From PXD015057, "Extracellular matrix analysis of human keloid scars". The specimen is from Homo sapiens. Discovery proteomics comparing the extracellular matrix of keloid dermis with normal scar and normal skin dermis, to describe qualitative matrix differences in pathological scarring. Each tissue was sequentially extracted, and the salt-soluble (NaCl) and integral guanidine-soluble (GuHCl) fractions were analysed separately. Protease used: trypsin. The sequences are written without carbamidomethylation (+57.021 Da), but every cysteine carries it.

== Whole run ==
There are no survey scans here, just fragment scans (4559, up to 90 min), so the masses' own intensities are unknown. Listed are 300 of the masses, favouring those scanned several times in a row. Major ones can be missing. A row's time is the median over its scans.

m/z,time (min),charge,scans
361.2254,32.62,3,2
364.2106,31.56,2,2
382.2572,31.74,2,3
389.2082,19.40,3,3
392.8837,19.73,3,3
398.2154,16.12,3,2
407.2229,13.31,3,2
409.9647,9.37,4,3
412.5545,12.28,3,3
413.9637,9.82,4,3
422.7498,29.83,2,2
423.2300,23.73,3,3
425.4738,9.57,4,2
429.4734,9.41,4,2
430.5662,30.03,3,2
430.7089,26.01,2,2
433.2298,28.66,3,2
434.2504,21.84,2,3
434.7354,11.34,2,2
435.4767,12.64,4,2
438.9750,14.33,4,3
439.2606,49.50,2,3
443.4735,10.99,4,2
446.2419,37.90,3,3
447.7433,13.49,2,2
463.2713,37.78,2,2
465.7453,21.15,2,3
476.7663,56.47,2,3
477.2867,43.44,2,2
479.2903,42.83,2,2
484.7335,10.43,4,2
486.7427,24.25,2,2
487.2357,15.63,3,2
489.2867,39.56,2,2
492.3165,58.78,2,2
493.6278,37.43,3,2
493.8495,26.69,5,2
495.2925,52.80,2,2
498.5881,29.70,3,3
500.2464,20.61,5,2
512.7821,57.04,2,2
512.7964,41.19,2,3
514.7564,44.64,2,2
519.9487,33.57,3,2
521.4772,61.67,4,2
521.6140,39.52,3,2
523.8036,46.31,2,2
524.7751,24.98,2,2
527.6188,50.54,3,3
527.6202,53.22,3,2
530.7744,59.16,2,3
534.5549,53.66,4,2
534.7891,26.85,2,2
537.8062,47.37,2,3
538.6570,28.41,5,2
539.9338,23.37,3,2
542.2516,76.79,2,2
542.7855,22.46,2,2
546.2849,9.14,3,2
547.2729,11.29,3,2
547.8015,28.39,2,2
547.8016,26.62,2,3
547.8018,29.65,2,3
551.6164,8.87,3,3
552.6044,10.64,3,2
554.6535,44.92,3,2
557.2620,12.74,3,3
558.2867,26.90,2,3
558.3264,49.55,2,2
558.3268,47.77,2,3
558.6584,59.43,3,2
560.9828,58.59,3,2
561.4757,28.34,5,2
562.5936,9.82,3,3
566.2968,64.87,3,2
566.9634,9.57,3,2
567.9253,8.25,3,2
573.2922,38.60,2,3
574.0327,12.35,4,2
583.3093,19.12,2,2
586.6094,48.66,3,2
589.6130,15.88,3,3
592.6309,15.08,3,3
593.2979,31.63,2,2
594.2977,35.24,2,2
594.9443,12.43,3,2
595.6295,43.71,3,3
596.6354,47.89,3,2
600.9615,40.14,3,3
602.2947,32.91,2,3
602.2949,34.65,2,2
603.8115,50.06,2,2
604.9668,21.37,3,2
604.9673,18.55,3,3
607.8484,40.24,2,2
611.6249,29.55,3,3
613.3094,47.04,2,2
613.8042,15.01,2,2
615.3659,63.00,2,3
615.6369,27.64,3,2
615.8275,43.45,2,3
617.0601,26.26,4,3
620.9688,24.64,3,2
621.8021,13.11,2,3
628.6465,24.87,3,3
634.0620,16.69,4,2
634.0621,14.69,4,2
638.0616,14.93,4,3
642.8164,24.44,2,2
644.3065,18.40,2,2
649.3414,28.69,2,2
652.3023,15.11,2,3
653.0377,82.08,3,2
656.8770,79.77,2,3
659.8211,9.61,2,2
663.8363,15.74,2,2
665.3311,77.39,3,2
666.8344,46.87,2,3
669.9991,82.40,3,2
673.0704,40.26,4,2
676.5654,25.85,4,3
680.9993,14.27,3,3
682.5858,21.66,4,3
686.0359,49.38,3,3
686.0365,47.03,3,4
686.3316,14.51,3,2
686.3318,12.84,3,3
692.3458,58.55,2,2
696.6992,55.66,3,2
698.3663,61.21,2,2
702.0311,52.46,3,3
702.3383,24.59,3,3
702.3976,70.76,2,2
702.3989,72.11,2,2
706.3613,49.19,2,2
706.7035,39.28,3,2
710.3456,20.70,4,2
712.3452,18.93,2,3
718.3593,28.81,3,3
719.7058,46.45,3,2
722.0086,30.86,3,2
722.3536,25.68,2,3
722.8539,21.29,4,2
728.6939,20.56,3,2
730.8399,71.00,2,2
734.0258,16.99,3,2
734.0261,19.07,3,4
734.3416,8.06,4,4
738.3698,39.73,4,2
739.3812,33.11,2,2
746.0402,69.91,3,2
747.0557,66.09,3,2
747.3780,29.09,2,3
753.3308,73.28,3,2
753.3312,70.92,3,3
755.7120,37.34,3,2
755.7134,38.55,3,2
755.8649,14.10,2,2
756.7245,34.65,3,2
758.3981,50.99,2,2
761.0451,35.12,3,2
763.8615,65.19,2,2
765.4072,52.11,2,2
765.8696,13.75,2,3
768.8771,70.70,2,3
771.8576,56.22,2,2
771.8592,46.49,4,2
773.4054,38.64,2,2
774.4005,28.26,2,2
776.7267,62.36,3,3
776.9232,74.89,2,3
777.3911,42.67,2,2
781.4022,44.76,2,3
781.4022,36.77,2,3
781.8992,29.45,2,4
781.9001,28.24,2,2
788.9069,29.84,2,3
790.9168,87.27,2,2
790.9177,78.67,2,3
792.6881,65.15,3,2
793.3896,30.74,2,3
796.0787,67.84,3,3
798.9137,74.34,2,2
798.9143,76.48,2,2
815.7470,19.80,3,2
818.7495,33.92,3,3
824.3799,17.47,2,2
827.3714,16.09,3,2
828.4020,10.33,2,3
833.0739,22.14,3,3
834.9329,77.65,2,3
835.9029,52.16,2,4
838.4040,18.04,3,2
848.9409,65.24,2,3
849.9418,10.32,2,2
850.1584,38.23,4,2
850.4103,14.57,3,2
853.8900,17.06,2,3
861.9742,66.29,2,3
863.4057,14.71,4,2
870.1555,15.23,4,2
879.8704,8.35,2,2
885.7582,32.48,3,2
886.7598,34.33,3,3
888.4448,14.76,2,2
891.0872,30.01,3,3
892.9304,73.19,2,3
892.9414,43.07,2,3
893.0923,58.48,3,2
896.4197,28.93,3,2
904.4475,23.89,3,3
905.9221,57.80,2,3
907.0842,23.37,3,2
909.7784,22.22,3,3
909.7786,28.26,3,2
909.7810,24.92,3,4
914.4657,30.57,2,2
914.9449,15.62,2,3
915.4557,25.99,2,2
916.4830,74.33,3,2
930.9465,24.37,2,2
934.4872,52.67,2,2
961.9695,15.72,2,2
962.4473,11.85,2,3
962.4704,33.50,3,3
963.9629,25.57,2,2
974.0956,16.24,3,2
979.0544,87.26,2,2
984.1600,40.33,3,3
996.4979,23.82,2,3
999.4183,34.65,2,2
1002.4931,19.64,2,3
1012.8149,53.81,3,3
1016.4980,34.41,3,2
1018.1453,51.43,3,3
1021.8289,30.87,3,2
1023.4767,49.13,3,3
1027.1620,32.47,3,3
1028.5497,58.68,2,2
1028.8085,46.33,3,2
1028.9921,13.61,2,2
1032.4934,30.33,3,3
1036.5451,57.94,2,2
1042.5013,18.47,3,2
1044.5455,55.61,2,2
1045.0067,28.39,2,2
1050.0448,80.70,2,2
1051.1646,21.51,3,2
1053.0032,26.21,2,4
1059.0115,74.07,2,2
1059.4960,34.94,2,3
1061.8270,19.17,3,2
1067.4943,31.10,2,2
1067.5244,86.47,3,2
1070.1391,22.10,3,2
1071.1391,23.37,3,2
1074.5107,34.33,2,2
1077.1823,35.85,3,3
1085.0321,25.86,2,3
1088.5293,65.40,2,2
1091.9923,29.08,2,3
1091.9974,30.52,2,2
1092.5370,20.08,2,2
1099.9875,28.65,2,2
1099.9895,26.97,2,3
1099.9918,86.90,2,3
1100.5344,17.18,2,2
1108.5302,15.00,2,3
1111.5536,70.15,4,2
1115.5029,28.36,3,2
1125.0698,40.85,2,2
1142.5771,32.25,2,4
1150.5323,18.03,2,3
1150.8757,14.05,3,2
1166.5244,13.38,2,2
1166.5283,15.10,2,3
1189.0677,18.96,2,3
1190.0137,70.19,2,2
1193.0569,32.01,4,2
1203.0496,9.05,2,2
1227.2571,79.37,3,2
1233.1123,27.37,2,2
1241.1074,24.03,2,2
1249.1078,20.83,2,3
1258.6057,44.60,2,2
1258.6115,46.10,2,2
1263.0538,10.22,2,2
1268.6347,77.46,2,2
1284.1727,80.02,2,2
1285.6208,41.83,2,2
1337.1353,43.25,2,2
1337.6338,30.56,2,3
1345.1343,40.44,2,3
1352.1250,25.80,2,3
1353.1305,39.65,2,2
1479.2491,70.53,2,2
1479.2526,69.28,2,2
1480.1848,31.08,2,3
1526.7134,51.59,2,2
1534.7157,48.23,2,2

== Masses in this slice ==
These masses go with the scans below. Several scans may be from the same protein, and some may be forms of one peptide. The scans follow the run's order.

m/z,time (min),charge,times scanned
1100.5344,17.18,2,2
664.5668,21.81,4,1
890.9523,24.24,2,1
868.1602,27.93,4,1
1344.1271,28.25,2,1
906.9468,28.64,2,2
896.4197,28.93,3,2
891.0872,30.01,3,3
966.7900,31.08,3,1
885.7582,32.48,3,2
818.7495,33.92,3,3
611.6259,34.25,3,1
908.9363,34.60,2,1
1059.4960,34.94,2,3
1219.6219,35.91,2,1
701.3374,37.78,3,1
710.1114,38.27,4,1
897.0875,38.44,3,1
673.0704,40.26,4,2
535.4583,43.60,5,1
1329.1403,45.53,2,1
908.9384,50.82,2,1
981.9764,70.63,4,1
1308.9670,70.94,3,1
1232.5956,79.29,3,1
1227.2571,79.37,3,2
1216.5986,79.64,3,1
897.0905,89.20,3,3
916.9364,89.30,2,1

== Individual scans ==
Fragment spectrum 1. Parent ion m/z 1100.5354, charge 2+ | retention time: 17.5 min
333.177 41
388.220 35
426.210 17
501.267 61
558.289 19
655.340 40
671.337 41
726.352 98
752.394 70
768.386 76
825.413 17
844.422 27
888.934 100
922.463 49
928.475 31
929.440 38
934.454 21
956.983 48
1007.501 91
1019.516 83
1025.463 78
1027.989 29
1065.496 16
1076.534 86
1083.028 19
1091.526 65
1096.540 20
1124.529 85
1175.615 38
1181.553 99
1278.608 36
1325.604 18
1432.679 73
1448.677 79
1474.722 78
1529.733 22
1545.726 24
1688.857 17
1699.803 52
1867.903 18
Suggested sequence: GETGPAGRP(ox)GEVGPPGPP(ox)GPAGEK, probability 55%; else GETGPAGRP(ox)GEVGPP(ox)GPPGPAGEK, probability 15%; else something unlisted, probability 30%
Same sequence; the site is what is uncertain.
Protein: Collagen alpha-1(I) chain (COL1A1, P02452), if the peptide is right
Peak assignments, assuming the first:
mz,ion
333.177,y3
501.267,y5
558.289,y6
671.337,y7
726.352,b8
768.386,y8
825.413,y9
844.422,y18²⁺
922.463,y10
928.475,y20²⁺
934.454,b21²⁺
956.983,y21²⁺
1007.501,y22²⁺
1019.516,y11
1025.463,b11
1076.534,y12
1091.526,parent-H2O²⁺
1096.540,a12
1124.529,b12
1175.615,y13
1181.553,b13
1278.608,b14
1432.679,b16
1474.722,y16
1529.733,b17
1699.803,b19
1867.903,b21

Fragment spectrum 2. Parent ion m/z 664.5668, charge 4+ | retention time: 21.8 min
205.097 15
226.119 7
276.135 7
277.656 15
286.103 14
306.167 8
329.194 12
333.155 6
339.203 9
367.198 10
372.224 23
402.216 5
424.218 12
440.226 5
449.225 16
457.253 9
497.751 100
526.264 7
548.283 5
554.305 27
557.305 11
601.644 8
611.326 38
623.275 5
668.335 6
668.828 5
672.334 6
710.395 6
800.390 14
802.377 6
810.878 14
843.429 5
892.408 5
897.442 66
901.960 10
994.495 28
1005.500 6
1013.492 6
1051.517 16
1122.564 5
Suggested sequence: GAPGDRGEP(ox)GPPGPAGFAGPPGADGQPGAK, probability 15%; else GAPGDRGEPGPP(ox)GPAGFAGPPGADGQPGAK, probability 10%; else GAP(ox)GDRGEPGPPGPAGFAGPPGADGQPGAK, probability 5%; else something unlisted, probability 70%
Same sequence; the site is what is uncertain.
Protein: Collagen alpha-1(I) chain (COL1A1, P02452), if the peptide is right
Peak assignments, assuming the first:
mz,ion
205.097,internal GF
226.119,b3
276.135,internal AGF
333.155,internal GFAG
372.224,y4
449.225,y10²⁺
497.751,y11²⁺
526.264,y12²⁺
557.305,y6
672.334,y7
800.390,y9
897.442,y10
994.495,y11
1051.517,y12
1122.564,y13

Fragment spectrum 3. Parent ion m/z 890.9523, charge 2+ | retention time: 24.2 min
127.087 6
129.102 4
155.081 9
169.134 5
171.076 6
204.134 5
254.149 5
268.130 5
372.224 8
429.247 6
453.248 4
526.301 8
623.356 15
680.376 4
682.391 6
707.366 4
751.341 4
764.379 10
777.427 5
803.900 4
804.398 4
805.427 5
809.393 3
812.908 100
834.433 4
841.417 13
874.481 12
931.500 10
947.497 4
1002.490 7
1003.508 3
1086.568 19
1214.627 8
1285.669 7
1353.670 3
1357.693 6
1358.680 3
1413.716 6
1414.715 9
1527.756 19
Suggested sequence: VGPP(ox)GPSGNAGPPGPPGPAGK, probability 75%; else something unlisted, probability 25%
Protein: Collagen alpha-1(I) chain (COL1A1, P02452), if the peptide is right
Peak assignments:
mz,ion
127.087,internal GP-CO
129.102,a2
155.081,internal GP
171.076,internal P(ox)G
204.134,y2
254.149,b3
268.130,internal GPP(ox)
372.224,y4
429.247,y5
526.301,y6
623.356,y7
680.376,y8
764.379,y18²⁺
777.427,y9
803.900,y19-H2O²⁺
804.398,y19-NH3²⁺
812.908,y19²⁺
841.417,y20²⁺
874.481,y10
931.500,y11
1357.693,y16
1414.715,y17
1527.756,y18

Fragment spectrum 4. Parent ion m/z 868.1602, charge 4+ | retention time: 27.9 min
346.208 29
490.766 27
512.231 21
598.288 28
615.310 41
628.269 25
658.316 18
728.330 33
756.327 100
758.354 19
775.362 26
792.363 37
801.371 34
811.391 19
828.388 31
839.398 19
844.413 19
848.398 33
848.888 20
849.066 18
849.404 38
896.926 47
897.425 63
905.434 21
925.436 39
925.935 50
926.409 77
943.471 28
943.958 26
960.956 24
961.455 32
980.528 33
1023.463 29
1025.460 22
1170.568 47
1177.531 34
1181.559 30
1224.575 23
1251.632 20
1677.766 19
Suggested sequence: unassigned

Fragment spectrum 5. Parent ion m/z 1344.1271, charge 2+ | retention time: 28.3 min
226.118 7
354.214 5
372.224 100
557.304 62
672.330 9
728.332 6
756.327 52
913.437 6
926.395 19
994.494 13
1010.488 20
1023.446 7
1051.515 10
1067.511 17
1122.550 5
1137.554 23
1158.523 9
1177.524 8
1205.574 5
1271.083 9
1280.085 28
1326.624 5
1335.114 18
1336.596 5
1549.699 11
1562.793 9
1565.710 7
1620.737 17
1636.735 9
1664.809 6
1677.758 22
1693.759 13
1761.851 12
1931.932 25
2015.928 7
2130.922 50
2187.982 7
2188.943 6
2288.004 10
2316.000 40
Suggested sequence: GAP(ox)GDRGEP(ox)GPPGPAGFAGPP(ox)GADGQPGAK, probability 75%; else something unlisted, probability 25%
Protein: Collagen alpha-1(I) chain (COL1A1, P02452), if the peptide is right
Peak assignments:
mz,ion
226.118,internal QP
354.214,y4-H2O
372.224,y4
557.304,y6
672.330,y7
728.332,a8
756.327,b8
913.437,y10
926.395,b10
1010.488,y11
1023.446,b11
1067.511,y12
1137.554,y25²⁺
1158.523,b26²⁺
1177.524,b13
1271.083,b29²⁺
1280.085,y28²⁺
1335.114,parent-H2O²⁺
1549.699,b17
1620.737,b18
1664.809,y19
1677.758,b19
1761.851,y20
1931.932,y22
2015.928,b23
2187.982,b25

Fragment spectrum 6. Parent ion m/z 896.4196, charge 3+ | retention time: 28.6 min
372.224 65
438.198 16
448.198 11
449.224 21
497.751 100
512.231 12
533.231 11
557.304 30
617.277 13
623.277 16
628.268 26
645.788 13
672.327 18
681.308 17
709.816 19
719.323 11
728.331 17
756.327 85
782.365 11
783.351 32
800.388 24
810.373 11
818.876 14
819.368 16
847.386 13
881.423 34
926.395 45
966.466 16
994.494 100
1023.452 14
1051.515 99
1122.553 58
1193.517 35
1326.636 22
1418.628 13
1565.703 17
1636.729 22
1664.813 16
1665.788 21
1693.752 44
Suggested sequence: GAP(ox)GDRGEP(ox)GPP(ox)GPAGFAGPPGADGQPGAK, probability 65%; else something unlisted, probability 35%
Protein: Collagen alpha-1(I) chain (COL1A1, P02452), if the peptide is right
Peak assignments:
mz,ion
372.224,y4
438.198,internal P(ox)GPP(ox)G
449.224,y10²⁺
497.751,y11²⁺
512.231,b11²⁺
557.304,y6
628.268,internal P(ox)GDRGE
645.788,b14²⁺
672.327,y7
681.308,b15²⁺
709.816,b16²⁺
728.331,a8
756.327,b8
783.351,b17²⁺
800.388,y9
818.876,b18²⁺
847.386,b19²⁺
881.423,y20²⁺
926.395,b10
966.466,y22²⁺
994.494,y11
1023.452,b11
1051.515,y12
1122.553,y13
1193.517,b13
1326.636,y15
1418.628,b16
1565.703,b17
1636.729,b18
1664.813,y19
1693.752,b19

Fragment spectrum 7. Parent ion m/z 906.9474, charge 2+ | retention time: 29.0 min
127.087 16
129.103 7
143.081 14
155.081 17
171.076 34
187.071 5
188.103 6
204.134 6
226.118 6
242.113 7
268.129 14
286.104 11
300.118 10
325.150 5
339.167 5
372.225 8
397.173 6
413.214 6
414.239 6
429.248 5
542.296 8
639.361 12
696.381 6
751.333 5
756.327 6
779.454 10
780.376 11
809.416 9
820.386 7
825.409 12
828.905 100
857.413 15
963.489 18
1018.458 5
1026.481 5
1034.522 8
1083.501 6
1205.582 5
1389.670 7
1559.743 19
Suggested sequence: VGPP(ox)GPSGNAGPP(ox)GPP(ox)GPAGK, probability 70%; else something unlisted, probability 30%
Protein: Collagen alpha-1(I) chain (COL1A1, P02452), if the peptide is right
Peak assignments:
mz,ion
127.087,internal GP-CO
129.103,a2
143.081,internal P(ox)G-CO
155.081,internal GP
171.076,internal P(ox)G
204.134,y2
226.118,internal AGP
242.113,internal GPS
268.129,internal GPP(ox)
325.150,internal GPP(ox)G
339.167,internal AGPP(ox)
372.225,y4
429.248,y5
542.296,y6
780.376,y18²⁺
809.416,y9
820.386,y19-NH3²⁺
828.905,y19²⁺
857.413,y20²⁺
963.489,y11
1034.522,y12
1205.582,y14
1389.670,y16
1559.743,y18

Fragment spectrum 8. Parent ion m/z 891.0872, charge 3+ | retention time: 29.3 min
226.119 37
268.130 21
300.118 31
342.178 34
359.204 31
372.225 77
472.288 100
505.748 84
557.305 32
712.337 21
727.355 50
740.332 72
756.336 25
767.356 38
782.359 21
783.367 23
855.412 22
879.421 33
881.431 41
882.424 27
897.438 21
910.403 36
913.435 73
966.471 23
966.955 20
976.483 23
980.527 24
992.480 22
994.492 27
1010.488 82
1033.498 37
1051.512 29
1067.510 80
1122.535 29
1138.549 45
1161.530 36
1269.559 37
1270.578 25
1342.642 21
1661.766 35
Suggested sequence: GAPGDRGEP(ox)GPPGPAGFAGPP(ox)GADGQPGAK, probability 35%; else something unlisted, probability 65%
Protein: Collagen alpha-1(I) chain (COL1A1, P02452), if the peptide is right
Peak assignments:
mz,ion
226.119,b3
268.130,internal P(ox)GP
300.118,internal GEP(ox)
372.225,y4
505.748,y11²⁺
557.305,y6
712.337,a8
740.332,b8
767.356,b17²⁺
783.367,y9-NH3
881.431,y20²⁺
910.403,b10
913.435,y10
966.471,y22²⁺
992.480,y11-H2O
1010.488,y11
1067.510,y12
1138.549,y13
1161.530,b13
1342.642,y15
1661.766,b19

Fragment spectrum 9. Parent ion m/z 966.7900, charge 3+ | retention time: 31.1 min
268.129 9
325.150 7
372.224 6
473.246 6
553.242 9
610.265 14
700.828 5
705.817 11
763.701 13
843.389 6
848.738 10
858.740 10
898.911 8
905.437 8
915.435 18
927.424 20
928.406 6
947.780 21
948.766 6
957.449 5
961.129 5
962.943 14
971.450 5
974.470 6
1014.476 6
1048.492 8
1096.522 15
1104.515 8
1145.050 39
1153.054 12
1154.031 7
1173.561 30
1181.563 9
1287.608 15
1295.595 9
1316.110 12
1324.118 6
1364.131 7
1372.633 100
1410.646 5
Suggested sequence: GPP(ox)GPMGPPGLAGPP(ox)GESGREGAP(ox)GAEGSPGR, probability 35%; else something unlisted, probability 65%
Protein: Collagen alpha-1(I) chain (COL1A1, P02452), if the peptide is right
Peak assignments:
mz,ion
268.129,b3
325.150,b4
473.246,y5
553.242,b6
610.265,b7
700.828,y15²⁺
843.389,y9
898.911,y19²⁺
927.424,y20²⁺
947.780,y31³⁺
962.943,y21²⁺
971.450,y11
974.470,b11
1096.522,y24²⁺
1104.515,b25-H2O²⁺
1145.050,y25²⁺
1173.561,y26²⁺
1181.563,b14-H2O
1287.608,y28²⁺
1295.595,y14-H2O
1316.110,y29²⁺
1364.131,y30-NH3²⁺
1372.633,y30²⁺

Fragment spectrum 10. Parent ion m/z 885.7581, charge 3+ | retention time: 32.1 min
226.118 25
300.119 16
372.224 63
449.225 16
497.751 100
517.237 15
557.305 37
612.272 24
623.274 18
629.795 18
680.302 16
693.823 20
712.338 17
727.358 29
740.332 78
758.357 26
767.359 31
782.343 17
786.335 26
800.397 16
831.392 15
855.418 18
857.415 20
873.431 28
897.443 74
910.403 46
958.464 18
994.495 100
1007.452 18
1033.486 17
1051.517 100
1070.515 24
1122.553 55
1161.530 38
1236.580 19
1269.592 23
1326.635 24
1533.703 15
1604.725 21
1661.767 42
Suggested sequence: GAPGDRGEP(ox)GPPGPAGFAGPPGADGQPGAK, probability 75%; else something unlisted, probability 25%
Protein: Collagen alpha-1(I) chain (COL1A1, P02452), if the peptide is right
Peak assignments:
mz,ion
226.118,b3
300.119,internal GEP(ox)
372.224,y4
449.225,y10²⁺
497.751,y11²⁺
557.305,y6
612.272,internal PGDRGE
629.795,b14²⁺
693.823,b16²⁺
712.338,a8
740.332,b8
758.357,b17-H2O²⁺
767.359,b17²⁺
800.397,y9
831.392,b19²⁺
873.431,y20²⁺
897.443,y10
910.403,b10
958.464,y22²⁺
994.495,y11
1007.452,b11
1051.517,y12
1122.553,y13
1161.530,b13
1326.635,y15
1533.703,b17
1661.767,b19

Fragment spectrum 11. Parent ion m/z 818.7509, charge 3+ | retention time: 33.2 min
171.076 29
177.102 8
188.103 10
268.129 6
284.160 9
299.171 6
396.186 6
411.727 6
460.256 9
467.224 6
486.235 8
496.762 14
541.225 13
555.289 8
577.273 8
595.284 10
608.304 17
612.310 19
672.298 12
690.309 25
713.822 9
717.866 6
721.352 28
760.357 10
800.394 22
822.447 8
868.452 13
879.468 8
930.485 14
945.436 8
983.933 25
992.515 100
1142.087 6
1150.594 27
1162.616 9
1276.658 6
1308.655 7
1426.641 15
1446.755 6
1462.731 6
Suggested sequence: GPPGSAGAP(ox)GKDGLNGLP(ox)GPIGP(ox)P(ox)GPR, probability 20%; else GPPGSAGAP(ox)GKDGLNGLP(ox)GPIGPP(ox)GP(ox)R, probability 20%; else something unlisted, probability 60%
Same sequence; the site is what is uncertain.
Protein: Collagen alpha-1(I) chain (COL1A1, P02452), if the peptide is right
Peak assignments, assuming the first:
mz,ion
171.076,internal P(ox)G
268.129,internal P(ox)GP
284.160,internal GLP(ox)
299.171,internal P(ox)GK
396.186,b5
411.727,y8²⁺
467.224,b6
496.762,y10²⁺
555.289,y5
577.273,b8-H2O
595.284,b8
612.310,y6
822.447,y8
879.468,y9
930.485,y19²⁺
992.515,y10
1150.594,y25²⁺
1162.616,y12
1276.658,y13
1462.731,b17

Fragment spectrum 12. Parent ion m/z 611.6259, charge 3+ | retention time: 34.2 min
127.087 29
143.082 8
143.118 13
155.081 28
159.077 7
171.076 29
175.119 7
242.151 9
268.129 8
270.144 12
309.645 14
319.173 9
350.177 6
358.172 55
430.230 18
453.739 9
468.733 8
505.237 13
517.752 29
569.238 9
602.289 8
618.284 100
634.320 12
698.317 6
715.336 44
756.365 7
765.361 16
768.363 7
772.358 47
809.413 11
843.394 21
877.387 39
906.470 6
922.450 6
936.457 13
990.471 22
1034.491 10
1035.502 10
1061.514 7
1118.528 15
Suggested sequence: GPP(ox)GPMGPP(ox)GLAGPP(ox)GESGR, probability 35%; else GPP(ox)GP(ox)MGPPGLAGPP(ox)GESGR, probability 15%; else GPP(ox)GPM(ox)GPPGLAGPP(ox)GESGR, probability 10%; else something unlisted, probability 40%
Same sequence; the site is what is uncertain.
Protein: Collagen alpha-1(I) chain (COL1A1, P02452), if the peptide is right
Peak assignments, assuming the first:
mz,ion
127.087,a2
143.082,internal P(ox)G-CO
155.081,b2
171.076,internal P(ox)G
175.119,y1
242.151,internal GLA
268.129,b3
309.645,y6²⁺
319.173,y3
358.172,y7²⁺
505.237,y5
618.284,y6
698.317,y7-NH3
715.336,y7
772.358,y8
843.394,y9
877.387,b10
990.471,b11
1061.514,b12
1118.528,b13

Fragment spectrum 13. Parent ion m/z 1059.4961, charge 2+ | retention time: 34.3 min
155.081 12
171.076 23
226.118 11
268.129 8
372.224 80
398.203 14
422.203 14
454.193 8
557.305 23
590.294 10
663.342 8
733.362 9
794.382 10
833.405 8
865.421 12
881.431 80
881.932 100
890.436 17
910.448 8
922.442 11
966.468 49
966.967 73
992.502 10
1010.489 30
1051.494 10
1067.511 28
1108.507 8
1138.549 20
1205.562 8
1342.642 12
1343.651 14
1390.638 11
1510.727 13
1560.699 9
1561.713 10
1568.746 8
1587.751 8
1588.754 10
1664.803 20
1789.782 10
Suggested sequence: GEP(ox)GPPGPAGFAGPP(ox)GADGQPGAK, probability 35%; else something unlisted, probability 65%
Protein: Collagen alpha-1(I) chain (COL1A1, P02452), if the peptide is right
Peak assignments:
mz,ion
155.081,internal GP
171.076,internal P(ox)G
226.118,internal QP
268.129,internal P(ox)GP
372.224,y4
422.203,internal P(ox)GPPG
454.193,b5
557.305,y6
881.431,y20²⁺
881.932,y20²⁺ iso1
966.468,y22²⁺
966.967,y22²⁺ iso1
1010.489,y11
1051.494,b12
1067.511,y12
1108.507,b13
1138.549,y13
1205.562,b14
1342.642,y15
1343.651,y15 iso1
1510.727,y17
1664.803,y19

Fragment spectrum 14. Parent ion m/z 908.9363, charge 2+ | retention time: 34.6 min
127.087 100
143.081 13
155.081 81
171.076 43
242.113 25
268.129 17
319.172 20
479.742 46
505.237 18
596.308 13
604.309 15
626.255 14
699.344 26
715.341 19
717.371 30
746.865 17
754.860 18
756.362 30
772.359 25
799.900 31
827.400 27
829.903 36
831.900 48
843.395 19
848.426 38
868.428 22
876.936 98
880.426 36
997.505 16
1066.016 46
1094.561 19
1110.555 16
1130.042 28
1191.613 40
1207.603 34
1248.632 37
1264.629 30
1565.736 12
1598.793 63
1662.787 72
Suggested sequence: GPP(ox)GP(ox)MGPPGLAGPPGESGR, probability 35%; else GPP(ox)GPM(ox)GPPGLAGPPGESGR, probability 30%; else something unlisted, probability 35%
Same sequence; the site is what is uncertain.
Protein: Collagen alpha-1(I) chain (COL1A1, P02452), if the peptide is right
Peak assignments, assuming the first:
mz,ion
127.087,a2
143.081,internal P(ox)G-CO
155.081,b2
171.076,internal P(ox)G
268.129,b3
319.172,y3
505.237,y5
596.308,y13²⁺
626.255,b7
699.344,y7
746.865,y16²⁺
756.362,y8
827.400,y9
831.900,y18²⁺
880.426,y19²⁺
997.505,y11
1094.561,y12
1191.613,y13
1248.632,y14
1662.787,y18

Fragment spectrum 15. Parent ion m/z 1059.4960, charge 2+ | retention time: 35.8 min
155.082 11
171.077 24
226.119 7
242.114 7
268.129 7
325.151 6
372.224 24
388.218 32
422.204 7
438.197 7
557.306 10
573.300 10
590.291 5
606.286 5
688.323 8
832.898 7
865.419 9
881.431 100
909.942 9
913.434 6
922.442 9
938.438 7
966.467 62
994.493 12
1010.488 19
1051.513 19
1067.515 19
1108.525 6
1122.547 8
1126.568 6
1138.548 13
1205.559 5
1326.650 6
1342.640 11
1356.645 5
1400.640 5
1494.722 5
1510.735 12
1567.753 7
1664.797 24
Suggested sequence: GEP(ox)GPPGPAGFAGPPGADGQP(ox)GAK, probability 70%; else something unlisted, probability 30%
Protein: Collagen alpha-1(I) chain (COL1A1, P02452), if the peptide is right
Peak assignments:
mz,ion
155.082,internal GP
171.077,internal P(ox)G
226.119,internal GPA
242.114,internal QP(ox)
268.129,internal P(ox)GP
388.218,y4
422.204,internal P(ox)GPPG
438.197,internal PPGAD
573.300,y6
688.323,y7
832.898,y19²⁺
881.431,y20²⁺
909.942,y21²⁺
913.434,y10
966.467,y22²⁺
1010.488,y11
1067.515,y12
1138.548,y13
1205.559,b14
1342.640,y15
1510.735,y17
1567.753,y18
1664.797,y19

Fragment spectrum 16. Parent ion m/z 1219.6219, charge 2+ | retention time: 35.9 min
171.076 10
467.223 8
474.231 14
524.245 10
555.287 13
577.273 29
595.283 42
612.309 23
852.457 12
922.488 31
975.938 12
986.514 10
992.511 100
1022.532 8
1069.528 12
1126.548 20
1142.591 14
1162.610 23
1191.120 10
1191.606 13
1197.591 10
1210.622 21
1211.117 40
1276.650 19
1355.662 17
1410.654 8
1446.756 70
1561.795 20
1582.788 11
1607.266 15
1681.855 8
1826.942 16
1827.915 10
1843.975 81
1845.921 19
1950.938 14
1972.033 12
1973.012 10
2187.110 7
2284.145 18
Suggested sequence: GPPGSAGAPGKDGLNGLP(ox)GPIGPP(ox)GP(ox)R, probability 15%; else GPPGSAGAPGKDGLNGLP(ox)GPIGP(ox)P(ox)GPR, probability 15%; else something unlisted, probability 70%
Same sequence; the site is what is uncertain.
Protein: Collagen alpha-1(I) chain (COL1A1, P02452), if the peptide is right
Peak assignments, assuming the first:
mz,ion
171.076,internal P(ox)G
467.223,b6
524.245,b7
555.287,y5
577.273,b8-H2O
595.283,b8
612.309,y6
922.488,y19²⁺
986.514,y21²⁺
992.511,y10
1142.591,y25²⁺
1162.610,y12
1191.120,y26²⁺
1210.622,parent-H2O²⁺
1211.117,parent-NH3²⁺
1276.650,b15
1446.756,b17
1561.795,y16
1826.942,b21
1843.975,y19
1972.033,y21
2187.110,y24
2284.145,y25

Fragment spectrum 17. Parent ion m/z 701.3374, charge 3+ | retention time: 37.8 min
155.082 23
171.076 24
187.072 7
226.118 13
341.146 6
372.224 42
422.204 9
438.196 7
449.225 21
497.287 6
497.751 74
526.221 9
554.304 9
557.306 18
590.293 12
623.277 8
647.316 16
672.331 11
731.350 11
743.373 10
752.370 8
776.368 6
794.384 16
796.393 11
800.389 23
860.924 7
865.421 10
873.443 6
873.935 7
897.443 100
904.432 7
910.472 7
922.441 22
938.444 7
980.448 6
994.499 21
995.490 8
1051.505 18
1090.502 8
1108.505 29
Suggested sequence: no reliable match

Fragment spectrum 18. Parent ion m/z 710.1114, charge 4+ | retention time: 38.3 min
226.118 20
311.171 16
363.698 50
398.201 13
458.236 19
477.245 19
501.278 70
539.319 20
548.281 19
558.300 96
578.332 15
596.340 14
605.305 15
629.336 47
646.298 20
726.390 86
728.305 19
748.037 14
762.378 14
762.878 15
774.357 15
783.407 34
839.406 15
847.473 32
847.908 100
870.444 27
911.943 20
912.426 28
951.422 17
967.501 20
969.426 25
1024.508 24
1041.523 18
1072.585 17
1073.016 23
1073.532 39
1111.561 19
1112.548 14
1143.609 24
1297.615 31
Suggested sequence: GLTGPIGPPGPAGAPGDKGESGPSGPAGPTGAR, probability 99%
Protein: Collagen alpha-1(I) chain (COL1A1, P02452)
Peak assignments:
mz,ion
226.118,internal GPA
311.171,b4-H2O
363.698,y8²⁺
398.201,internal PGDK
477.245,internal PPGPAG
501.278,y5
539.319,b6
558.300,y6
578.332,b7-H2O
596.340,b7
629.336,y7
726.390,y8
748.037,y26³⁺
783.407,y9
839.406,y19-NH3²⁺
847.473,b10
847.908,y19²⁺
870.444,y10
911.943,y21²⁺
967.501,y11
1024.508,y12
1072.585,b13
1073.016,y25²⁺
1111.561,y13
1112.548,y26-H2O²⁺
1143.609,b14
1297.615,y15

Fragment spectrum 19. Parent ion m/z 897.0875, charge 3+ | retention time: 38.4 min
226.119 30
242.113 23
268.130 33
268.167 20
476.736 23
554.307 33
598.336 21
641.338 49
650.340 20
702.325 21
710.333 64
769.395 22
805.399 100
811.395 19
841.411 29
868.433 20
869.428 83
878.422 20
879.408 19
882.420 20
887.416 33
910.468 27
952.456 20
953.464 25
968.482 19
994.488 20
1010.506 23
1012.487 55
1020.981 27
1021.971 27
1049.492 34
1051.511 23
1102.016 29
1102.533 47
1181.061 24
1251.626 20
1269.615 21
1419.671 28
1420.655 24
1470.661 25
Suggested sequence: GFSGLQGPPGPP(ox)GSP(ox)GEQGPSGASGPAGPR, probability 15%; else GFSGLQGPP(ox)GPPGSP(ox)GEQGPSGASGPAGPR, probability 10%; else GFSGLQGPP(ox)GPP(ox)GSPGEQGPSGASGPAGPR, probability 10%; else something unlisted, probability 65%
Same sequence; the site is what is uncertain.
Protein: Collagen alpha-1(I) chain (COL1A1, P02452), if the peptide is right
Peak assignments, assuming the first:
mz,ion
226.119,internal GPA
242.113,internal GPS
268.130,internal GPP(ox)
554.307,y6
641.338,y7
710.333,y16-H2O²⁺
769.395,y9
841.411,b9
887.416,y20-H2O²⁺
953.464,y11
1010.506,y12
1021.971,y23²⁺
1419.671,y16-H2O
1420.655,y16-NH3

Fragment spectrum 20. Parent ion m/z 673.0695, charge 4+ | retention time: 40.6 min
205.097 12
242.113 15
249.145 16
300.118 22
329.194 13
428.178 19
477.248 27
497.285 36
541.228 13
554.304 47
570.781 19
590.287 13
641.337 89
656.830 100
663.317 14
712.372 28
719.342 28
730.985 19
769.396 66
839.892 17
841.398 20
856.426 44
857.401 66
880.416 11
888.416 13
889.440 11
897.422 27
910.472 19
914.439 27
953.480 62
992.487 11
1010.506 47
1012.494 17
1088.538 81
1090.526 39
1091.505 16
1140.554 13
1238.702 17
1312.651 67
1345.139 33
Suggested sequence: GFSGLQGPP(ox)GPPGSP(ox)GEQGPSGASGPAGPR, probability 60%; else GFSGLQGPP(ox)GPP(ox)GSPGEQGPSGASGPAGPR, probability 5%; else something unlisted, probability 35%
Same sequence; the site is what is uncertain.
Protein: Collagen alpha-1(I) chain (COL1A1, P02452), if the peptide is right
Peak assignments, assuming the first:
mz,ion
205.097,b2
242.113,internal PGS
249.145,y5²⁺
300.118,internal P(ox)GE
329.194,y3
428.178,internal P(ox)GEQ
477.248,y11²⁺
497.285,y5
541.228,internal PGSP(ox)GE
554.304,y6
590.287,b6
641.337,y7
712.372,y8
719.342,y16²⁺
769.396,y9
839.892,y19²⁺
856.426,y10
888.416,y20²⁺
897.422,b10-NH3
914.439,b10
953.480,y11
992.487,y12-H2O
1010.506,y12
1090.526,b12-H2O
1091.505,b12-NH3
1345.139,parent²⁺

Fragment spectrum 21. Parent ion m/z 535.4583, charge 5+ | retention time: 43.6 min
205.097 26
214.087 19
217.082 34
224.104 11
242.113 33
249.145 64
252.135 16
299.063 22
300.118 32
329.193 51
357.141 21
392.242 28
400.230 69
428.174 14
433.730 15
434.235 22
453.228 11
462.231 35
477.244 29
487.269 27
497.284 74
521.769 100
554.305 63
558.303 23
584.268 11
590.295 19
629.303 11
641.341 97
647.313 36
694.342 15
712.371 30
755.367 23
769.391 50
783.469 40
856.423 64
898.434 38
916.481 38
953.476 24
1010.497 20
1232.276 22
Suggested sequence: GFSGLQGPPGPPGSP(ox)GEQGPSGASGPAGPR, probability 15%; else GFSGLQGPPGPP(ox)GSPGEQGPSGASGPAGPR, probability 15%; else something unlisted, probability 70%
Same sequence; the site is what is uncertain.
Protein: Collagen alpha-1(I) chain (COL1A1, P02452), if the peptide is right
Peak assignments, assuming the first:
mz,ion
205.097,b2
224.104,internal PGS-H2O
242.113,internal PGS
249.145,y5²⁺
252.135,internal GPP
300.118,internal P(ox)GE
329.193,y3
400.230,y4
428.174,internal P(ox)GEQ
462.231,b5
477.244,y11²⁺
497.284,y5
554.305,y6
590.295,b6
629.303,b7-H2O
641.341,y7
647.313,b7
712.371,y8
769.391,y9
856.423,y10
898.434,b10
953.476,y11
1010.497,y12

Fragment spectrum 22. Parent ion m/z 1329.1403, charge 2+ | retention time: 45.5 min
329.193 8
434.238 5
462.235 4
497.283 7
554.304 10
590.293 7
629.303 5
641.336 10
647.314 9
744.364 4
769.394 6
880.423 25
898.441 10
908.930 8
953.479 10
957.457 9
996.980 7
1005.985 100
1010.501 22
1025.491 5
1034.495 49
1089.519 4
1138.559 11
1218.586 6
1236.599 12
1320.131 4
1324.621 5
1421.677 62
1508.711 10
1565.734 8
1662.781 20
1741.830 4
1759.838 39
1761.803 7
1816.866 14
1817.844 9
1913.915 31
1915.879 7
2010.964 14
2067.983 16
Suggested sequence: GFSGLQGPPGPPGSPGEQGPSGASGPAGPR, probability 99%
Protein: Collagen alpha-1(I) chain (COL1A1, P02452)
Peak assignments:
mz,ion
329.193,y3
434.238,a5
462.235,b5
497.283,y5
554.304,y6
590.293,b6
629.303,b7-H2O
641.336,y7
647.314,b7
744.364,b8
769.394,y9
880.423,y20²⁺
898.441,b10
908.930,y21²⁺
953.479,y11
957.457,y22²⁺
996.980,y23-H2O²⁺
1005.985,y23²⁺
1010.501,y12
1025.491,y24-H2O²⁺
1034.495,y24²⁺
1089.519,y25-H2O²⁺
1138.559,y13
1218.586,b14-H2O
1236.599,b14
1320.131,parent-H2O²⁺
1324.621,y15
1421.677,y16
1508.711,y17
1565.734,y18
1662.781,y19
1741.830,y20-H2O
1759.838,y20
1816.866,y21
1913.915,y22
2010.964,y23
2067.983,y24

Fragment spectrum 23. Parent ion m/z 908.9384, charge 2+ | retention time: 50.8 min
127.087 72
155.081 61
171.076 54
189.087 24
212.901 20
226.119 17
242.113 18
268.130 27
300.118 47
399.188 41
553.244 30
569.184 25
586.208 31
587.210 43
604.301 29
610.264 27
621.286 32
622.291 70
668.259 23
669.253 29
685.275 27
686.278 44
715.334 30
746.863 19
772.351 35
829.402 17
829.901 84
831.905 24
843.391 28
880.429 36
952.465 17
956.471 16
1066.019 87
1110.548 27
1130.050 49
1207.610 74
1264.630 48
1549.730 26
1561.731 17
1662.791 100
Suggested sequence: GPP(ox)GPMGPPGLAGPP(ox)GESGR, probability 70%; else something unlisted, probability 30%
Protein: Collagen alpha-1(I) chain (COL1A1, P02452), if the peptide is right
Peak assignments:
mz,ion
127.087,a2
155.081,b2
171.076,internal P(ox)G
226.119,internal AGP
268.130,b3
300.118,internal P(ox)GE
553.244,b6
604.301,y13²⁺
610.264,b7
715.334,y7
746.863,y16²⁺
772.351,y8
831.905,y18²⁺
843.391,y9
880.429,y19²⁺
956.471,y10
1110.548,y12
1207.610,y13
1264.630,y14
1549.730,y17
1662.791,y18

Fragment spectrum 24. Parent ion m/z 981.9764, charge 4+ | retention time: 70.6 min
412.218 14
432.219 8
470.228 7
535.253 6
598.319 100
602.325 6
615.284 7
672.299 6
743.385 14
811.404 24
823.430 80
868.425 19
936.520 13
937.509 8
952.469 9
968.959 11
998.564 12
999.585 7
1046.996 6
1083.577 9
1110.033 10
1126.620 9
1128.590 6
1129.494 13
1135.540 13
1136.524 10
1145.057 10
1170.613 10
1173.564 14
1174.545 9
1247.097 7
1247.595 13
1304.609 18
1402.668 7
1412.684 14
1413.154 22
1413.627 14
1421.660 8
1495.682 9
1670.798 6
Suggested sequence: GRTGDAGPVGPP(ox)GP(ox)PGP(ox)PGPP(ox)GPPSAGFDFSFLPQPPQEK, probability 10%; else GRTGDAGPVGP(ox)PGPP(ox)GP(ox)PGPP(ox)GPPSAGFDFSFLPQPPQEK, probability 10%; else GRTGDAGPVGP(ox)PGP(ox)PGPP(ox)GPP(ox)GPPSAGFDFSFLPQPPQEK, probability 10%; else something unlisted, probability 70%
Same sequence; the site is what is uncertain.
Protein: Collagen alpha-1(I) chain (COL1A1, P02452), if the peptide is right
Peak assignments, assuming the first:
mz,ion
412.218,y7²⁺
535.253,internal PP(ox)GP(ox)PG
598.319,y5
615.284,b7
811.404,b9
823.430,y7
868.425,b10
936.520,y8
968.959,b22²⁺
1083.577,y9
1135.540,b13
1136.524,b26-NH3²⁺
1145.057,b26²⁺
1170.613,y10
1173.564,b27²⁺
1247.097,b28²⁺
1247.595,b28²⁺ iso1
1304.609,b29²⁺
1402.668,b16
1413.154,b31-NH3²⁺
1421.660,b31²⁺

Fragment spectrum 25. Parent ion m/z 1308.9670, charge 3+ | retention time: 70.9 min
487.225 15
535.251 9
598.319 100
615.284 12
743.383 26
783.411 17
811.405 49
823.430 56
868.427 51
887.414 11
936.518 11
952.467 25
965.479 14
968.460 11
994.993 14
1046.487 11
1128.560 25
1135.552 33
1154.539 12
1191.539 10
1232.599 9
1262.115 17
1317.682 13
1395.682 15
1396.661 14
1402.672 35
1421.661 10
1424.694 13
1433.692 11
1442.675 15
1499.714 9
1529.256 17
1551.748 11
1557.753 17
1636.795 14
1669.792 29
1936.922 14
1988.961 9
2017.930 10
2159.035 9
Suggested sequence: GRTGDAGPVGPP(ox)GPP(ox)GPP(ox)GPP(ox)GPPSAGFDFSFLPQPPQEK, probability 35%; else something unlisted, probability 65%
Protein: Collagen alpha-1(I) chain (COL1A1, P02452), if the peptide is right
Peak assignments:
mz,ion
487.225,b5
535.251,internal PP(ox)GPP(ox)G
598.319,y5
615.284,b7
783.411,a9
811.405,b9
823.430,y7
868.427,b10
936.518,y8
965.479,b11
994.993,y18²⁺
1128.560,y21²⁺
1135.552,b13
1232.599,b14
1262.115,y24²⁺
1317.682,y11
1395.682,y27²⁺
1402.672,b16
1421.661,b31²⁺
1499.714,b17
1529.256,y30²⁺
1551.748,b33²⁺
1557.753,y31²⁺
1636.795,y14
1669.792,b19
1936.922,b22
1988.961,y18
2159.035,y20

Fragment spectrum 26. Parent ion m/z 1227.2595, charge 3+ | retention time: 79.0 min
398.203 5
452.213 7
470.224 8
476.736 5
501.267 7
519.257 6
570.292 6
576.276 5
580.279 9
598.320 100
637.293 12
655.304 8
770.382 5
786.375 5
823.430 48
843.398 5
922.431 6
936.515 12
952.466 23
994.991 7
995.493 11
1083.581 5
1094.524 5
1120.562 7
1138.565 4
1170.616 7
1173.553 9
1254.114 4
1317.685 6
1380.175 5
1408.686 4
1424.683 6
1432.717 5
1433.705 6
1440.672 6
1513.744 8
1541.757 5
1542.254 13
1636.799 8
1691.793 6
Suggested sequence: TGDAGPVGPP(ox)GPPGPP(ox)GPPGPPSAGFDFSFLPQPPQEK, probability 25%; else TGDAGPVGPP(ox)GPPGPPGPP(ox)GPPSAGFDFSFLPQPPQEK, probability 5%; else something unlisted, probability 70%
Same sequence; the site is what is uncertain.
Protein: Collagen alpha-1(I) chain (COL1A1, P02452), if the peptide is right
Peak assignments, assuming the first:
mz,ion
452.213,internal PPQE
501.267,y4
519.257,internal PP(ox)GPPG
598.320,y5
637.293,b8-H2O
655.304,b8
823.430,y7
922.431,b11
936.515,y8
994.991,y18²⁺
995.493,y18²⁺ iso1
1083.581,y9
1120.562,y21²⁺
1170.616,y10
1173.553,b14
1254.114,y24²⁺
1317.685,y11
1432.717,y12
1440.672,b17
1541.757,y31²⁺
1542.254,y31²⁺ iso1
1636.799,y14
1691.793,b20

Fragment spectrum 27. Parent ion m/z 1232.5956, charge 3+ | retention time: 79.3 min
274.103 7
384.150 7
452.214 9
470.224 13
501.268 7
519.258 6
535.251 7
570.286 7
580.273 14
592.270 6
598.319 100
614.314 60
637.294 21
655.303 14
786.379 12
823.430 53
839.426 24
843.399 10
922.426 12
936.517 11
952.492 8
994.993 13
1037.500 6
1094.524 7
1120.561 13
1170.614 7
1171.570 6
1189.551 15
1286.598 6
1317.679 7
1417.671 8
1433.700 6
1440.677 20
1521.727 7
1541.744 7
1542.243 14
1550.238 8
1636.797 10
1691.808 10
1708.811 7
Suggested sequence: TGDAGPVGP(ox)PGPP(ox)GPP(ox)GPPGPPSAGFDFSFLPQPPQEK, probability 15%; else TGDAGPVGP(ox)PGPP(ox)GPPGPP(ox)GPPSAGFDFSFLPQPPQEK, probability 15%; else TGDAGPVGPP(ox)GPP(ox)GP(ox)PGPPGPPSAGFDFSFLPQPPQEK, probability 5%; else something unlisted, probability 65%
Same sequence; the site is what is uncertain.
Protein: Collagen alpha-1(I) chain (COL1A1, P02452), if the peptide is right
Peak assignments, assuming the first:
mz,ion
274.103,b3
384.150,b5-H2O
452.214,internal PPQE
501.268,y4
519.258,internal PGPP(ox)GP
535.251,internal P(ox)PGPP(ox)G
580.273,b7-H2O
598.319,y5
637.294,b8-H2O
655.303,b8
823.430,y7
922.426,b11
936.517,y8
994.993,y18²⁺
1120.561,y21²⁺
1170.614,y10
1189.551,b14
1286.598,b15
1317.679,y11
1636.797,y14

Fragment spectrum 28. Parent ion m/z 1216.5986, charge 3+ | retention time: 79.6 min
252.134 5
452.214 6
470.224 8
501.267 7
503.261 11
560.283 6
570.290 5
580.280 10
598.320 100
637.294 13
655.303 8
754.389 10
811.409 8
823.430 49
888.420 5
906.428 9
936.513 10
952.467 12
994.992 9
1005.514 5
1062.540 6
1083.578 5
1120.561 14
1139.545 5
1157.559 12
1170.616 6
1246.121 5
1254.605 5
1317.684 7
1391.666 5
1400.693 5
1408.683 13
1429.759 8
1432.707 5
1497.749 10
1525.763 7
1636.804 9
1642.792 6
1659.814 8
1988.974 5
Suggested sequence: TGDAGPVGPPGPPGPPGPPGPPSAGFDFSFLPQPPQEK, probability 90%
Protein: Collagen alpha-1(I) chain (COL1A1, P02452)
Peak assignments:
mz,ion
252.134,internal GPP
452.214,internal PPQE
501.267,y4
503.261,internal PPGPPG
580.280,b7-H2O
598.320,y5
637.294,b8-H2O
655.303,b8
823.430,y7
888.420,b11-H2O
906.428,b11
936.513,y8
994.992,y18²⁺
1083.578,y9
1120.561,y21²⁺
1139.545,b14-H2O
1157.559,b14
1170.616,y10
1246.121,y24²⁺
1254.605,b15
1317.684,y11
1391.666,y28-NH3²⁺
1408.683,b17
1432.707,y12
1525.763,y31²⁺
1636.804,y14
1659.814,b20
1988.974,y18

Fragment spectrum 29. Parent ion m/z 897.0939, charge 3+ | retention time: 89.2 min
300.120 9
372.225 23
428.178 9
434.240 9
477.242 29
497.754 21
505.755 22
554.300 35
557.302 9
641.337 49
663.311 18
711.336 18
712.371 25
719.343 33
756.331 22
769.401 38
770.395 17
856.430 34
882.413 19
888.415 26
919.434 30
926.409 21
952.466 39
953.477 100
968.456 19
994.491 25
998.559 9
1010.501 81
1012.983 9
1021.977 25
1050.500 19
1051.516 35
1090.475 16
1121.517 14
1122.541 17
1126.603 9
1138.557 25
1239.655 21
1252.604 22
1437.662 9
Suggested sequence: GFSGLQGPP(ox)GPPGSP(ox)GEQGPSGASGPAGPR, probability 30%; else something unlisted, probability 70%
Protein: Collagen alpha-1(I) chain (COL1A1, P02452), if the peptide is right
Peak assignments:
mz,ion
300.120,internal P(ox)GE
428.178,internal P(ox)GEQ
477.242,y11²⁺
505.755,y12²⁺
554.300,y6
641.337,y7
712.371,y8
719.343,y16²⁺
769.401,y9
856.430,y10
888.415,y20²⁺
953.477,y11
1010.501,y12
1012.983,y23-H2O²⁺
1021.977,y23²⁺
1050.500,y24²⁺
1121.517,y13-NH3
1138.557,y13
1252.604,b14
1437.662,y16

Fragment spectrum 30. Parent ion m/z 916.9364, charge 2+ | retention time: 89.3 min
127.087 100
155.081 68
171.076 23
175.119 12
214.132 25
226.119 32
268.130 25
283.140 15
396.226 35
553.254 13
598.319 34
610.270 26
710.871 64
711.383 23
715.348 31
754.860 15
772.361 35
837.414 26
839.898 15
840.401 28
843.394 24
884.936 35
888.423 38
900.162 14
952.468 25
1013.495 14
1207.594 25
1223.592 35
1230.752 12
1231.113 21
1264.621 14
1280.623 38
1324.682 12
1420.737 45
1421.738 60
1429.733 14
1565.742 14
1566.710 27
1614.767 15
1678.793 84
Suggested sequence: GPP(ox)GPMGPP(ox)GLAGPP(ox)GESGR, probability 65%; else something unlisted, probability 35%
Protein: Collagen alpha-1(I) chain (COL1A1, P02452), if the peptide is right
Peak assignments:
mz,ion
127.087,a2
155.081,b2
171.076,internal P(ox)G
175.119,y1
214.132,y2-H2O
226.119,internal AGP
268.130,b3
553.254,b6
610.270,b7
715.348,y7
754.860,y16²⁺
772.361,y8
839.898,y18²⁺
840.401,y18²⁺ iso1
843.394,y9
888.423,y19²⁺
1013.495,y11
1223.592,y13
1280.623,y14
1565.742,y17
1678.793,y18

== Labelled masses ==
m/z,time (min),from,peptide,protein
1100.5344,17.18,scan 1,GETGPAGRP(ox)GEVGPPGPP(ox)GPAGEK (uncertain),"COL1A1, if the peptide is right"
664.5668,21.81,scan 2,GAPGDRGEP(ox)GPPGPAGFAGPPGADGQPGAK (only a guess),"COL1A1, if the peptide is right"
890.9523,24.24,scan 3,VGPP(ox)GPSGNAGPPGPPGPAGK (uncertain),"COL1A1, if the peptide is right"
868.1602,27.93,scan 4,no label,-
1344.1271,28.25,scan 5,GAP(ox)GDRGEP(ox)GPPGPAGFAGPP(ox)GADGQPGAK (uncertain),"COL1A1, if the peptide is right"
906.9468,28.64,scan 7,VGPP(ox)GPSGNAGPP(ox)GPP(ox)GPAGK (uncertain),"COL1A1, if the peptide is right"
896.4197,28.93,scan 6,GAP(ox)GDRGEP(ox)GPP(ox)GPAGFAGPPGADGQPGAK (uncertain),"COL1A1, if the peptide is right"
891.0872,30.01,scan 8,GAPGDRGEP(ox)GPPGPAGFAGPP(ox)GADGQPGAK (only a guess),"COL1A1, if the peptide is right"
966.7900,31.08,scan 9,GPP(ox)GPMGPPGLAGPP(ox)GESGREGAP(ox)GAEGSPGR (only a guess),"COL1A1, if the peptide is right"
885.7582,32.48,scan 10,GAPGDRGEP(ox)GPPGPAGFAGPPGADGQPGAK (uncertain),"COL1A1, if the peptide is right"
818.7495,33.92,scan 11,GPPGSAGAP(ox)GKDGLNGLP(ox)GPIGP(ox)P(ox)GPR (only a guess),"COL1A1, if the peptide is right"
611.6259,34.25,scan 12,GPP(ox)GPMGPP(ox)GLAGPP(ox)GESGR (only a guess),"COL1A1, if the peptide is right"
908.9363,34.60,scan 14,GPP(ox)GP(ox)MGPPGLAGPPGESGR (only a guess),"COL1A1, if the peptide is right"
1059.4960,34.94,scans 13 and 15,GEP(ox)GPPGPAGFAGPPGADGQP(ox)GAK (uncertain),"COL1A1, if the peptide is right"
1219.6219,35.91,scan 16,GPPGSAGAPGKDGLNGLP(ox)GPIGPP(ox)GP(ox)R (only a guess),"COL1A1, if the peptide is right"
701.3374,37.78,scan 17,no label,-
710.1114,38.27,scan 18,GLTGPIGPPGPAGAPGDKGESGPSGPAGPTGAR,COL1A1
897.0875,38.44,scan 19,GFSGLQGPPGPP(ox)GSP(ox)GEQGPSGASGPAGPR (only a guess),"COL1A1, if the peptide is right"
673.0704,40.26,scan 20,GFSGLQGPP(ox)GPPGSP(ox)GEQGPSGASGPAGPR (uncertain),"COL1A1, if the peptide is right"
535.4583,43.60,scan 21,GFSGLQGPPGPPGSP(ox)GEQGPSGASGPAGPR (only a guess),"COL1A1, if the peptide is right"
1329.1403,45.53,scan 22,GFSGLQGPPGPPGSPGEQGPSGASGPAGPR,COL1A1
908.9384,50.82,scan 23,GPP(ox)GPMGPPGLAGPP(ox)GESGR (uncertain),"COL1A1, if the peptide is right"
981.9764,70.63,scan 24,GRTGDAGPVGPP(ox)GP(ox)PGP(ox)PGPP(ox)GPPSAGFDFSFLPQPPQEK (only a guess),"COL1A1, if the peptide is right"
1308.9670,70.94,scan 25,GRTGDAGPVGPP(ox)GPP(ox)GPP(ox)GPP(ox)GPPSAGFDFSFLPQPPQEK (only a guess),"COL1A1, if the peptide is right"
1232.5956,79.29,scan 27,TGDAGPVGP(ox)PGPP(ox)GPP(ox)GPPGPPSAGFDFSFLPQPPQEK (only a guess),"COL1A1, if the peptide is right"
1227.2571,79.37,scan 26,TGDAGPVGPP(ox)GPPGPP(ox)GPPGPPSAGFDFSFLPQPPQEK (only a guess),"COL1A1, if the peptide is right"
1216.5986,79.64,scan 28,TGDAGPVGPPGPPGPPGPPGPPSAGFDFSFLPQPPQEK,COL1A1
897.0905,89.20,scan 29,GFSGLQGPP(ox)GPPGSP(ox)GEQGPSGASGPAGPR (only a guess),"COL1A1, if the peptide is right"
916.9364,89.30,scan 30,GPP(ox)GPMGPP(ox)GLAGPP(ox)GESGR (uncertain),"COL1A1, if the peptide is right"

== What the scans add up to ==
- Scans 18, 22 and 28: 3 peptides of Collagen alpha-1(I) chain (COL1A1, P02452). These scans cover residues 764-796, 1112-1141 and 1171-1208 of its 1464 residues. Scans 1, 2, 3, 5, 6, 7, 8, 9, 10, 11, 12, 13, 14, 15, 16, 19, 20, 21, 23, 24, 25, 26, 27, 29 and 30 may belong here too.